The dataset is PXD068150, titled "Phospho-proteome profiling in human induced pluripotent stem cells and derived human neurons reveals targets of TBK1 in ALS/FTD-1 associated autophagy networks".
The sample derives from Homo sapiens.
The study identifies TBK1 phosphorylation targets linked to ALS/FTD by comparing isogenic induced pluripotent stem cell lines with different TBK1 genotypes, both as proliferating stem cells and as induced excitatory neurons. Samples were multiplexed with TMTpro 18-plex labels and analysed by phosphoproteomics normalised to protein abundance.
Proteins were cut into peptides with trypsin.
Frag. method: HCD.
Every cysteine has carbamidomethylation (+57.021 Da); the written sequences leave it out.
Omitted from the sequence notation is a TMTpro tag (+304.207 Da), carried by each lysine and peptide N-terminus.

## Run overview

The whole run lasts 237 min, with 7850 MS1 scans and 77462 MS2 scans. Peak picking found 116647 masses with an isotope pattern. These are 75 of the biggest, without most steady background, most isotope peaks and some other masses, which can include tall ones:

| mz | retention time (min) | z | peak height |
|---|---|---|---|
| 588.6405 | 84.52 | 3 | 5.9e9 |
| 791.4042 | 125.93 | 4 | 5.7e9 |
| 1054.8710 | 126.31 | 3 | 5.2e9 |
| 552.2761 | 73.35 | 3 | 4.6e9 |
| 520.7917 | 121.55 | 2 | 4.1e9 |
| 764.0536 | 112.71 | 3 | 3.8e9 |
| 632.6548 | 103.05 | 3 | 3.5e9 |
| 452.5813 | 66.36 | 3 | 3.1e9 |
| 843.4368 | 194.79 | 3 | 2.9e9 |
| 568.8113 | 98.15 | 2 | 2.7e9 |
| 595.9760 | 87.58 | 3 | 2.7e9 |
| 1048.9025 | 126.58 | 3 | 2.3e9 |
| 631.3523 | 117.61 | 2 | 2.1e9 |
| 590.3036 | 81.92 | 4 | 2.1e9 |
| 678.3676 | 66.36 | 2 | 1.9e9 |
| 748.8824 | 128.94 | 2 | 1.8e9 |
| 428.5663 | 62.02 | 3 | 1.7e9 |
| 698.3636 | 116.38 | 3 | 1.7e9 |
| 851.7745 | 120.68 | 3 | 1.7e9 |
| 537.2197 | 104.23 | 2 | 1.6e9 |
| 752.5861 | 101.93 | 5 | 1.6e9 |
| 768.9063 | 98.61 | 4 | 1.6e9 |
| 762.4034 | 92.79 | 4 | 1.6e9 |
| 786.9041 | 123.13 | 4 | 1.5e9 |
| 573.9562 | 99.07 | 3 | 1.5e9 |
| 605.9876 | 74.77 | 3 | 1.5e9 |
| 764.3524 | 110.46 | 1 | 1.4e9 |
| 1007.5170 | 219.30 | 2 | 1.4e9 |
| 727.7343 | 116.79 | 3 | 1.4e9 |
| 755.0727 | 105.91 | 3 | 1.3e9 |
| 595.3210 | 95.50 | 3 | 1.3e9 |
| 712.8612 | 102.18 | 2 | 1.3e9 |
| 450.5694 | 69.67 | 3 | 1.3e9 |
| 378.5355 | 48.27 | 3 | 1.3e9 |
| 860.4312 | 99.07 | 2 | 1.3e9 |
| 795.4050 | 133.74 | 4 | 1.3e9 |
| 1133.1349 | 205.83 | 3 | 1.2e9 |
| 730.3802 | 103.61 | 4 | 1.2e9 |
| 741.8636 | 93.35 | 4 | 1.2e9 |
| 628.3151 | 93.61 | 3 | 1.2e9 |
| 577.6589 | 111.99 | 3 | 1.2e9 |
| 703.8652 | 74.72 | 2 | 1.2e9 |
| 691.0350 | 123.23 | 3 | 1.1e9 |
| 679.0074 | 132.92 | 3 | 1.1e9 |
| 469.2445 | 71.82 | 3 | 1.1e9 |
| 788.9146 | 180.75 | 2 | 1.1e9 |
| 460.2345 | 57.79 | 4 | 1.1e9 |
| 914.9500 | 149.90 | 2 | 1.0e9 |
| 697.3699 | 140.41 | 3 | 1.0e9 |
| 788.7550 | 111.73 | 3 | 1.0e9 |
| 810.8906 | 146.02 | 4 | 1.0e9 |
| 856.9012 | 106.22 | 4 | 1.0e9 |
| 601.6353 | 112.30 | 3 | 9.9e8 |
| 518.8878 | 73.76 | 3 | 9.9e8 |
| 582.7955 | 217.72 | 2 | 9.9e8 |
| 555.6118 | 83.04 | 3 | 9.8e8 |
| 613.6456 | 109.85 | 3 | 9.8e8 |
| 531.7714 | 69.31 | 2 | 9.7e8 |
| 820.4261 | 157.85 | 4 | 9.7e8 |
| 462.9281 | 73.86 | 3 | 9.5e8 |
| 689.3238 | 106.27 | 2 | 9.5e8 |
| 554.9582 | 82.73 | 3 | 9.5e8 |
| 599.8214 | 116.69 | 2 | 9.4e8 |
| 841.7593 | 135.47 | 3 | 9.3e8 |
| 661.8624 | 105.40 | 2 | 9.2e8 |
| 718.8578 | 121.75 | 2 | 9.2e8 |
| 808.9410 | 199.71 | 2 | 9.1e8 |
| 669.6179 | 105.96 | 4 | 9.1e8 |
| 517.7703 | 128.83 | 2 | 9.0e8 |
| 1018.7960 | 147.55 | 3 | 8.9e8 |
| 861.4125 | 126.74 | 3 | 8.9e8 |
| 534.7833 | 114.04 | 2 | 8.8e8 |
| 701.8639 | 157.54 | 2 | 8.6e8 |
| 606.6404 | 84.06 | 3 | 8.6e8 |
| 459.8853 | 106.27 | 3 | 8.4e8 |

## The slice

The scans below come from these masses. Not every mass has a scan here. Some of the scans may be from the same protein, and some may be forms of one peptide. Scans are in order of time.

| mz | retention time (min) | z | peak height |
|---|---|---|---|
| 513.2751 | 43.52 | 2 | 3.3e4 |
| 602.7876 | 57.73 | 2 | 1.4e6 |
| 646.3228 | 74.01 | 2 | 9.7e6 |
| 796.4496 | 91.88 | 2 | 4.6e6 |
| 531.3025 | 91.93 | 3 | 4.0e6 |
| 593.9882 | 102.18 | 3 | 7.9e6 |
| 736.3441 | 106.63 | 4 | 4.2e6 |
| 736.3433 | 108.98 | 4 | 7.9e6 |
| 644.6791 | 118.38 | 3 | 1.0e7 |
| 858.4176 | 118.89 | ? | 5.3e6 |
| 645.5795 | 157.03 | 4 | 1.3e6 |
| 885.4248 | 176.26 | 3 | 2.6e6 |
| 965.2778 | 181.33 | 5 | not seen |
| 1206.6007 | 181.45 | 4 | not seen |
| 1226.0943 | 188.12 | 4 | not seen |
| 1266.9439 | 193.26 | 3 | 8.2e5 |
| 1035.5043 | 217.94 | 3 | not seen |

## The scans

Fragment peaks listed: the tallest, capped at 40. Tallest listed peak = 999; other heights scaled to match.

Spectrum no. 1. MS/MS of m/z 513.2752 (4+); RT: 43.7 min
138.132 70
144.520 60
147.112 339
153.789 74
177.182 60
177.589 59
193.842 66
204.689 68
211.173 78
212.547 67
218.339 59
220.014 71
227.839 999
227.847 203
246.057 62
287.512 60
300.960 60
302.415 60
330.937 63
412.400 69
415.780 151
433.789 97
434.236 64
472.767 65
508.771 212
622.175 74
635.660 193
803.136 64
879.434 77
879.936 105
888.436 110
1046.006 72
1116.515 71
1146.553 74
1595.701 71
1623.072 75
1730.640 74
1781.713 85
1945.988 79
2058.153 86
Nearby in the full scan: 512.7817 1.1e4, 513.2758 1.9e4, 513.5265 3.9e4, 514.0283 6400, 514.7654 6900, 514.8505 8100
Candidates: not identified

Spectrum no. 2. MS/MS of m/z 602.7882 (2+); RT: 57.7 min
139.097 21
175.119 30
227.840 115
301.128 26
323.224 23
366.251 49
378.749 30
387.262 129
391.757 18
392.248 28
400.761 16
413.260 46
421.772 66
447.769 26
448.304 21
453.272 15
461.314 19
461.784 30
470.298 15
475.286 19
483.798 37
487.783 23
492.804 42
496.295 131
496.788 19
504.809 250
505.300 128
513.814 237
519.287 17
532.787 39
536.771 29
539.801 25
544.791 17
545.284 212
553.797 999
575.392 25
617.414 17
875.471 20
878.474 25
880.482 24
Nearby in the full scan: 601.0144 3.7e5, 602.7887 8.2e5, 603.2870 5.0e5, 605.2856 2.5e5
Candidates: no confident match

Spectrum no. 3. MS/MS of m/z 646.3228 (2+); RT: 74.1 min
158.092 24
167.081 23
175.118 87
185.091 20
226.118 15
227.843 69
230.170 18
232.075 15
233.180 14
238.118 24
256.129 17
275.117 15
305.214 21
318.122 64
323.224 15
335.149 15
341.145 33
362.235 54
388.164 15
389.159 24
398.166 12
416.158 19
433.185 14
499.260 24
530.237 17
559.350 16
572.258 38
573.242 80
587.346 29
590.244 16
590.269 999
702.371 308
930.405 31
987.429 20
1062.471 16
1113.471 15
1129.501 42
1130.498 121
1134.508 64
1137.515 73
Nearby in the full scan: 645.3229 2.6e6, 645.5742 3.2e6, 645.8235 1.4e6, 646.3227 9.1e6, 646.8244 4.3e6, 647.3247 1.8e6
Candidates:
1. GPQDPSACR, high, 99%
Annotation:
y1-NH3 158.092
internal PS-H2O 167.081
y1 175.118
internal PS 185.091
internal PQ 226.118
internal AC 232.075
internal PSA-H2O 238.118
internal PSA 256.129
intact tag 305.214
y2-NH3 318.122
y2 335.149
internal PQD 341.145
b1 362.235
y3-NH3 389.159
internal PSAC 416.158
a3 559.350
y5-H2O 572.258
y5-NH3 573.242
b3 587.346
y5 590.269
b4 702.371
y8 930.405

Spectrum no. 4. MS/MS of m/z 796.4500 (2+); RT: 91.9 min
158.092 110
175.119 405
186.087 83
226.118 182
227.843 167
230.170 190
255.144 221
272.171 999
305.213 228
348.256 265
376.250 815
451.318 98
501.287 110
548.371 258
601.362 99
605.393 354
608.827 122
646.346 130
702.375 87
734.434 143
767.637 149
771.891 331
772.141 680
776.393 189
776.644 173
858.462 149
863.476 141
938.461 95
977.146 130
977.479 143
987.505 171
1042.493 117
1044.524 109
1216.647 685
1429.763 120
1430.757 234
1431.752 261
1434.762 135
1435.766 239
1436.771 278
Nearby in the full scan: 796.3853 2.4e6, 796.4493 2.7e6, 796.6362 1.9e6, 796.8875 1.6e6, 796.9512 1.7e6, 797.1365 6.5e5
Candidates:
1. APQQEEGPK, high, 99%
Annotation:
intact tag 305.213
a1 348.256
b1 376.250
y1 451.318
y2 548.371
b3 601.362
y3 605.393
y8++ 608.827
y4 734.434
b5 858.462
y5 863.476
b6 987.505
b7 1044.524
y8 1216.647

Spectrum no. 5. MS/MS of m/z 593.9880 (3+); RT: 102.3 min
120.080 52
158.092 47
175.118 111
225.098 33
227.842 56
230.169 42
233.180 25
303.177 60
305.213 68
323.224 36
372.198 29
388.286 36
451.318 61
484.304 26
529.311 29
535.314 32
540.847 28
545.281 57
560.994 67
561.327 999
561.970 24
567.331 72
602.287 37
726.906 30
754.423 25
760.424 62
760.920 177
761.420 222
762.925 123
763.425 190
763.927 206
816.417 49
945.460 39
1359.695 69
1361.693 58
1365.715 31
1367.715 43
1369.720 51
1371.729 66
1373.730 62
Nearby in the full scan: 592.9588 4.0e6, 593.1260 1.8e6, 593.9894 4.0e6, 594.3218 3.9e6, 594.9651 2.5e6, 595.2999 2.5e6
Candidates:
1. KETITES[+79.9663]AGR, fairly high, 95%
2. KETIT[+79.9663]ESAGR, very low, 5%
Annotation (best match):
y1-NH3 158.092
y1 175.118
y3 303.177
intact tag 305.213
y4-H3PO4 372.198
b3++ 484.304
b4++ 540.847
parent-H3PO4+++ 561.327
y6-H3PO4 602.287
b9-H3PO4++ 754.423
y8-H3PO4 816.417
y9-H3PO4 945.460

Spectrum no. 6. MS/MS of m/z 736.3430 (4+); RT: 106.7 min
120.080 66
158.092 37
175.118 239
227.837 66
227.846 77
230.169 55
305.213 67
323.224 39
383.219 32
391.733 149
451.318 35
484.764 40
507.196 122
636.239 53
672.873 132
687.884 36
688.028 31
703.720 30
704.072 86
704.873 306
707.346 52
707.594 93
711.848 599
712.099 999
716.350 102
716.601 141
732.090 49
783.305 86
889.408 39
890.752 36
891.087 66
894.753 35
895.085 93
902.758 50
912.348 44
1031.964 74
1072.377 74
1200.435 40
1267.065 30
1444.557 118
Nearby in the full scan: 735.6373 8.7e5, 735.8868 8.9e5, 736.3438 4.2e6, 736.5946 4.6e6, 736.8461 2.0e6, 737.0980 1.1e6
Candidates:
1. RTHT[+79.9663]GEKPFQCEFEGCDR, medium, 65%
2. RT[+79.9663]HTGEKPFQCEFEGCDR, very low, 35%
Annotation (best match):
F immonium 120.080
y1-NH3 158.092
y1 175.118
intact tag 305.213
b4-H3PO4++ 391.733
b6-H3PO4++ 484.764
y4 507.196
y5 636.239
parent-H3PO4++++ 711.848
parent-H3PO4++++ isotope 712.099
parent-NH3++++ 732.090
y6 783.305
y7 912.348
y14++ 1031.964
y8 1072.377
y9 1200.435
y11 1444.557

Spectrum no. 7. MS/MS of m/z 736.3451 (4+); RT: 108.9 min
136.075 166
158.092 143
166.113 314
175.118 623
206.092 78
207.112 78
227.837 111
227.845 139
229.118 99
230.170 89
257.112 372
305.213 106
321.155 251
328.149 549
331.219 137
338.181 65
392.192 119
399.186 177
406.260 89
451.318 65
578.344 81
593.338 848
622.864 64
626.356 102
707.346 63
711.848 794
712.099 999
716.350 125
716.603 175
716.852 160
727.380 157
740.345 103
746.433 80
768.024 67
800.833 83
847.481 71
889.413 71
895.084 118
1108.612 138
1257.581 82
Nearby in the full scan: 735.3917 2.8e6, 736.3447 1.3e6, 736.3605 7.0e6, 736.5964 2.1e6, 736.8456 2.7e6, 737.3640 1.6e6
Candidates:
1. THT[+79.9663]GEKPFQCEFEGCDRR, fairly high, 85%
2. T[+79.9663]HTGEKPFQCEFEGCDRR, very low, 5%
Annotation (best match):
y1-NH3 158.092
y2++ 166.113
y1 175.118
intact tag 305.213
y2 331.219
b1 406.260
b6-H3PO4++ 622.864
b3-H3PO4 626.356
parent-H3PO4++++ 711.848
parent-H3PO4++++ isotope 712.099
y15+++ 740.345
y12++ 800.833
b16-H3PO4++ 1257.581

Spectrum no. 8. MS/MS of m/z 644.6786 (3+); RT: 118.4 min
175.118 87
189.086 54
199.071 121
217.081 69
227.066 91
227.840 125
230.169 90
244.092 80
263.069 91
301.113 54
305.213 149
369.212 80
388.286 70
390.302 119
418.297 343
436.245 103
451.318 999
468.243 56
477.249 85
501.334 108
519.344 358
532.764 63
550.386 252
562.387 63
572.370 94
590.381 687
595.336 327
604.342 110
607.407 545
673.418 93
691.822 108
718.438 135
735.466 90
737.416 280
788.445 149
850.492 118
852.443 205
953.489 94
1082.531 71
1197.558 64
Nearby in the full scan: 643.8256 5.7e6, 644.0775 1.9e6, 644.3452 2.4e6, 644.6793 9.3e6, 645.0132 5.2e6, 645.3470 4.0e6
Candidates:
1. ITAM[+15.9949]DTEDQGVK, high, 99%
Annotation:
internal DT-CO 189.086
internal DT-H2O 199.071
internal DT 217.081
internal DQ 244.092
internal M[+15.9949]D 263.069
internal DQG 301.113
intact tag 305.213
a1 390.302
b1 418.297
y1 451.318
b2-H2O 501.334
b2 519.344
y2 550.386
a3 562.387
b3-H2O 572.370
b3 590.381
y3 607.407
b4-CH4SO 673.418
y4-NH3 718.438
y4 735.466
b4 737.416
b5-CH4SO 788.445
y5 850.492
b5 852.443
b6 953.489
b7 1082.531
b8 1197.558

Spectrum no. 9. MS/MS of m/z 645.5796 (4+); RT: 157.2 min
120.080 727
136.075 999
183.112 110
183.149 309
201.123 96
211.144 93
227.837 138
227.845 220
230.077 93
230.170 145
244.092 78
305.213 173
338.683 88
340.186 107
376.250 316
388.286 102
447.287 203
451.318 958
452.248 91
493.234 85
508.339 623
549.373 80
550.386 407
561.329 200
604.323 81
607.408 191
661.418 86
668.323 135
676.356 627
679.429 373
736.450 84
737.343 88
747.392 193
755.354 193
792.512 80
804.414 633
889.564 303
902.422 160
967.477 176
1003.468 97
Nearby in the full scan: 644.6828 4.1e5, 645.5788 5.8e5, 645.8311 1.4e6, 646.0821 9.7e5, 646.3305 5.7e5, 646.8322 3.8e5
Candidates:
1. AANDAGYFNDEM[+15.9949]APIEVK, high, 99%
Annotation:
F immonium 120.080
Y immonium 136.075
internal PI-CO 183.149
internal PI 211.144
internal ND 230.077
internal DAG 244.092
intact tag 305.213
internal PIE 340.186
b1 376.250
b2 447.287
y1 451.318
y2 550.386
b3 561.329
y3-H2O 661.418
b4 676.356
y3 679.429
b5 747.392
y4 792.512
b6 804.414
y5 889.564
b7 967.477

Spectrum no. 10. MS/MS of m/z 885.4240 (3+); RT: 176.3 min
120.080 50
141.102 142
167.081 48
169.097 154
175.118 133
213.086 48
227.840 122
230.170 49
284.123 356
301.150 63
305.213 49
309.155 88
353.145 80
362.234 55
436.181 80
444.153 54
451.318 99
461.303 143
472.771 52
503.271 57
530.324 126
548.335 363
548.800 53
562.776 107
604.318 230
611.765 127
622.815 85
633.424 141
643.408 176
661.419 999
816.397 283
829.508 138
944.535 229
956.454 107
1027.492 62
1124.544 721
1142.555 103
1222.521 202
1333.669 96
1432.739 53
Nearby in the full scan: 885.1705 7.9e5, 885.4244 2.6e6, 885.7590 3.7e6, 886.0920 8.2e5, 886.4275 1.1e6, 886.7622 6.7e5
Candidates:
1. GVSLPADCTGAVPAAS[+79.9663]PDTAAWR, high, 99%
Annotation:
internal PA-CO 141.102
internal PA 169.097
y1 175.118
internal PD 213.086
internal PAD 284.123
intact tag 305.213
b1 362.234
internal PADC 444.153
b2 461.303
y4 503.271
b3-H2O 530.324
b3 548.335
y11-H3PO4++ 562.776
y5 604.318
y11++ 611.765
a4 633.424
b4-H2O 643.408
b4 661.419
y7 816.397
b6 829.508
b7 944.535
y9-H3PO4 956.454
y10-H3PO4 1027.492
y11-H3PO4 1124.544
y11 1222.521
b11 1333.669
b12 1432.739

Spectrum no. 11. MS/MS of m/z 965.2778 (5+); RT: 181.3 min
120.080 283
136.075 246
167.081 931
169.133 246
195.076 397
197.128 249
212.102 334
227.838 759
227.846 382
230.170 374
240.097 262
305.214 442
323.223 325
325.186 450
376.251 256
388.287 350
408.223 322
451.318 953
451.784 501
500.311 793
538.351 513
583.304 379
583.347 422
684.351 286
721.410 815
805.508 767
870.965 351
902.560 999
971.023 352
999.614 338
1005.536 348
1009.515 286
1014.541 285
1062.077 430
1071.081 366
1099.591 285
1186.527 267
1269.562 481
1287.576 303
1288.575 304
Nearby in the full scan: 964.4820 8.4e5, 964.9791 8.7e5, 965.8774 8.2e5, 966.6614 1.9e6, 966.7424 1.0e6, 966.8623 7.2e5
Candidates:
1. YDTPIDKPSDSLSIGN[+0.9840]GDNSQQISNSDTPS[+79.9663]PPPGLSK, low, 50%
2. YDTPIDKPSDSLSIGNGDNSQQISN[+0.9840]SDTPS[+79.9663]PPPGLSK, very low, 15%
3. YDTPIDKPSDSLSIGNGDN[+0.9840]SQQISNSDTPS[+79.9663]PPPGLSK, very low, 15%
4. none of these, very low, 20%
Annotation (best match):
Y immonium 136.075
intact tag 305.214
y1 451.318
y6++ 451.784
y7++ 500.311
y2 538.351
b2 583.304
y9-H3PO4++ 583.347
b3 684.351
b7++ 721.410
y5 805.508
b10++ 870.965
y6 902.560
b12++ 971.023
y7 999.614
b13-H2O++ 1005.536
b6 1009.515
b13++ 1014.541
b14-H2O++ 1062.077
b14++ 1071.081
b15++ 1099.591

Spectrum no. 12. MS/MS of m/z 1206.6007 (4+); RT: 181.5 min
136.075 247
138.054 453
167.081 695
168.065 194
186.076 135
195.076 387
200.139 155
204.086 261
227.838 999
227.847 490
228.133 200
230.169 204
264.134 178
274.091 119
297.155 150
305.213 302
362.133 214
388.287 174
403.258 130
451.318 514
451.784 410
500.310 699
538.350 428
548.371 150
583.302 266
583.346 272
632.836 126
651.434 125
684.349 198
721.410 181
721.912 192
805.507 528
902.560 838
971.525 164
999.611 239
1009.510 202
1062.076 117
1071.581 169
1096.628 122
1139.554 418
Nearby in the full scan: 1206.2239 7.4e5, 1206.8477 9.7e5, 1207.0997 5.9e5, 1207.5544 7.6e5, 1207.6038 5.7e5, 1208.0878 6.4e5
Candidates:
1. YDTPIDKPSDSLSIGN[+0.9840]GDNSQQISNSDTPS[+79.9663]PPPGLSK via the M+1 peak, low, 50%
2. YDTPIDKPSDSLSIGNGDN[+0.9840]SQQISNSDTPS[+79.9663]PPPGLSK via the M+1 peak, very low, 10%
3. YDTPIDKPSDSLSIGNGDNSQQISN[+0.9840]SDTPS[+79.9663]PPPGLSK via the M+1 peak, very low, 10%
4. YDTPIDKPSDSLSIGNGDNSQQISNSDTPS[+79.9663]PPPGLSK via the M+2 peak, very low, 5%
5. none of these, very low, 25%
Annotation (best match):
Y immonium 136.075
intact tag 305.213
y5++ 403.258
y1 451.318
y6++ 451.784
y7++ 500.310
y2 538.350
b2 583.302
y9-H3PO4++ 583.346
y3 651.434
b3 684.349
b7++ 721.410
b7++ isotope 721.912
y5 805.507
y6 902.560
y7 999.611
b6 1009.510
b14-H2O++ 1062.076

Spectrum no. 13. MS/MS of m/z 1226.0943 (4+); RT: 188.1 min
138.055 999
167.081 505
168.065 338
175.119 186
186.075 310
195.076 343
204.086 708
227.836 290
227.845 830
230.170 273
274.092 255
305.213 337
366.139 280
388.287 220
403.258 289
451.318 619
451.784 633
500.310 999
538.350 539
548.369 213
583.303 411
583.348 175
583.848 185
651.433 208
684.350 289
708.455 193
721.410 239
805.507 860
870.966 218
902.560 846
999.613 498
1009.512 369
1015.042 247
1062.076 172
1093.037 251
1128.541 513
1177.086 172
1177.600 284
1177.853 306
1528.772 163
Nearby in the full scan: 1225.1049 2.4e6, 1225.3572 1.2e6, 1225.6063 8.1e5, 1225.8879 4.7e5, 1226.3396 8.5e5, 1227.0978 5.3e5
Candidates:
1. YDTPIDKPSDSLS[+79.9663]IGNGDNSQQISNSDTPS[+79.9663]PPPGLSK, very low, 25%
2. YDTPIDKPSDS[+79.9663]LSIGNGDNSQQISNSDTPS[+79.9663]PPPGLSK, very low, 15%
3. YDTPIDKPSDSLSIGNGDNSQQISNSDT[+79.9663]PS[+79.9663]PPPGLSK, very low, 15%
4. YDTPIDKPSDSLSIGNGDNS[+79.9663]QQISNSDTPS[+79.9663]PPPGLSK, very low, 5%
5. none of these, low, 40%
Annotation (best match):
intact tag 305.213
y5++ 403.258
y1 451.318
y6++ 451.784
y7++ 500.310
y2 538.350
b2 583.303
y9-H3PO4++ 583.348
y9-H3PO4++ isotope 583.848
y3 651.433
b3 684.350
y4 708.455
b7++ 721.410
y5 805.507
b10++ 870.966
y6 902.560
y7 999.613
b6 1009.512
b14-H3PO4++ 1062.076

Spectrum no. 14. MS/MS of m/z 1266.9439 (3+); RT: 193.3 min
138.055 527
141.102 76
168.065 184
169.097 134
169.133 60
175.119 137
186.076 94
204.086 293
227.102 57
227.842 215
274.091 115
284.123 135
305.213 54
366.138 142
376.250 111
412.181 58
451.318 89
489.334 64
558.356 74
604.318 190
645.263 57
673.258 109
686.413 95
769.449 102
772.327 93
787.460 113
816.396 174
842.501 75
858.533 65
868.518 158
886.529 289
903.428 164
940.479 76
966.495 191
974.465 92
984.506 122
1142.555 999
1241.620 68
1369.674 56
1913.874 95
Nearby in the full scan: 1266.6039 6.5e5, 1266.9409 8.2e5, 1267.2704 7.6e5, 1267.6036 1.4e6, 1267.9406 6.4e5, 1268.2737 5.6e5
Candidates:
1. ALS[+79.9663]QTVPSSGTNGVSLPADCTGAVPAASPDTAAWR via the M+2 peak, fairly high, 90%
Annotation:
internal PA-CO 141.102
internal PA 169.097
y1 175.119
internal PAD 284.123
intact tag 305.213
b1 376.250
b2 489.334
b3-H3PO4 558.356
y5 604.318
b4-H3PO4 686.413
b5-H3PO4 787.460
y7 816.396
b6-H3PO4 886.529
y8 903.428
b6-H2O 966.495
y9 974.465
b6 984.506
y11 1142.555
y12 1241.620
y14 1369.674
y19 1913.874

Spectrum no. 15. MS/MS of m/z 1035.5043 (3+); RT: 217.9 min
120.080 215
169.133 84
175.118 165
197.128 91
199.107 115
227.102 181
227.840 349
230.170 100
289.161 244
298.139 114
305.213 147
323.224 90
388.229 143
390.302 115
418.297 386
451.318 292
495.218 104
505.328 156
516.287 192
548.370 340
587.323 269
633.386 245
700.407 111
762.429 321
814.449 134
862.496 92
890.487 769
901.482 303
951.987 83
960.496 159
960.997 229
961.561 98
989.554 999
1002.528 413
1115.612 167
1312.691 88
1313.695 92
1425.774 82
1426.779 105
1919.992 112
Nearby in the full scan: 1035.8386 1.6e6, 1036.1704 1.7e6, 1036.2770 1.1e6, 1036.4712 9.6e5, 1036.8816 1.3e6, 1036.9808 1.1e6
Candidates:
1. ISQEQVPEAS[+79.9663]QLS[+79.9663]QLTSNLAQVNR, high, 99%
Annotation:
internal VP-CO 169.133
y1 175.118
internal VP 197.128
internal PE-CO 199.107
internal PE 227.102
y2 289.161
internal PEA 298.139
intact tag 305.213
y3 388.229
a1 390.302
b1 418.297
b2 505.328
y4 516.287
y5 587.323
b3 633.386
y6 700.407
b4 762.429
y7 814.449
a5 862.496
b5 890.487
y8 901.482
a6 961.561
b6 989.554
y9 1002.528
y10 1115.612
y12-H3PO4 1312.691
y12-H3PO4 isotope 1313.695
y13-H3PO4 1425.774
y13-H3PO4 isotope 1426.779

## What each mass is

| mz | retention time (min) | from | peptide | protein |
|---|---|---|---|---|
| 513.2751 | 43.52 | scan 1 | unassigned | - |
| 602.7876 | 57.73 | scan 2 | unassigned | - |
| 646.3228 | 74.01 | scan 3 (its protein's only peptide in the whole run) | GPQDPSACR | PUS1 (rests on one peptide) |
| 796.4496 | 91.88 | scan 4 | APQQEEGPK | GTF2F1 |
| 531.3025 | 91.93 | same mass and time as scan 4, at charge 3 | APQQEEGPK | GTF2F1 |
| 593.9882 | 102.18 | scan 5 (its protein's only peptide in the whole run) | KETITES[+79.9663]AGR (site uncertain) | TMCO1 (rests on one peptide) |
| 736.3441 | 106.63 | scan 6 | RTHT[+79.9663]GEKPFQCEFEGCDR (site uncertain) | ZIC2 |
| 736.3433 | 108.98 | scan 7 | THT[+79.9663]GEKPFQCEFEGCDRR (site uncertain) | ZIC2 |
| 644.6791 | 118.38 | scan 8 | ITAM[+15.9949]DTEDQGVK | RANBP3 |
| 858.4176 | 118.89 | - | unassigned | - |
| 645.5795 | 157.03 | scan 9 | AANDAGYFNDEM[+15.9949]APIEVK | ACAA2 |
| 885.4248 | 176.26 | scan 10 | GVSLPADCTGAVPAAS[+79.9663]PDTAAWR | RANBP3 |
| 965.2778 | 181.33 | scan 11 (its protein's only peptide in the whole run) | YDTPIDKPSDSLSIGN[+0.9840]GDNSQQISNSDTPS[+79.9663]PPPGLSK (only a guess) | CNOT4, if the peptide is right (rests on one peptide) |
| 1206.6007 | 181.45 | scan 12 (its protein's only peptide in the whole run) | YDTPIDKPSDSLSIGN[+0.9840]GDNSQQISNSDTPS[+79.9663]PPPGLSK via the M+1 peak (uncertain) | CNOT4, if the peptide is right (rests on one peptide) |
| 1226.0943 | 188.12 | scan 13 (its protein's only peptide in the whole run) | YDTPIDKPSDSLS[+79.9663]IGNGDNSQQISNSDTPS[+79.9663]PPPGLSK (only a guess) | CNOT4, if the peptide is right (rests on one peptide) |
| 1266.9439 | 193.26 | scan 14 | ALS[+79.9663]QTVPSSGTNGVSLPADCTGAVPAASPDTAAWR via the M+2 peak | RANBP3 |
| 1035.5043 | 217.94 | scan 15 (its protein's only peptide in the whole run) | ISQEQVPEAS[+79.9663]QLS[+79.9663]QLTSNLAQVNR | ZBTB2 (rests on one peptide) |

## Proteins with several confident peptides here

- Scans 6 and 7: 2 peptides of Zinc finger protein ZIC 2 (ZIC2, O95409). These scans cover residues 355-373 of its 532 residues.
- Scans 8, 10 and 14: 3 peptides of Ran-binding protein 3 (RANBP3, Q9H6Z4). These scans cover residues 184-218 and 475-486 of its 567 residues.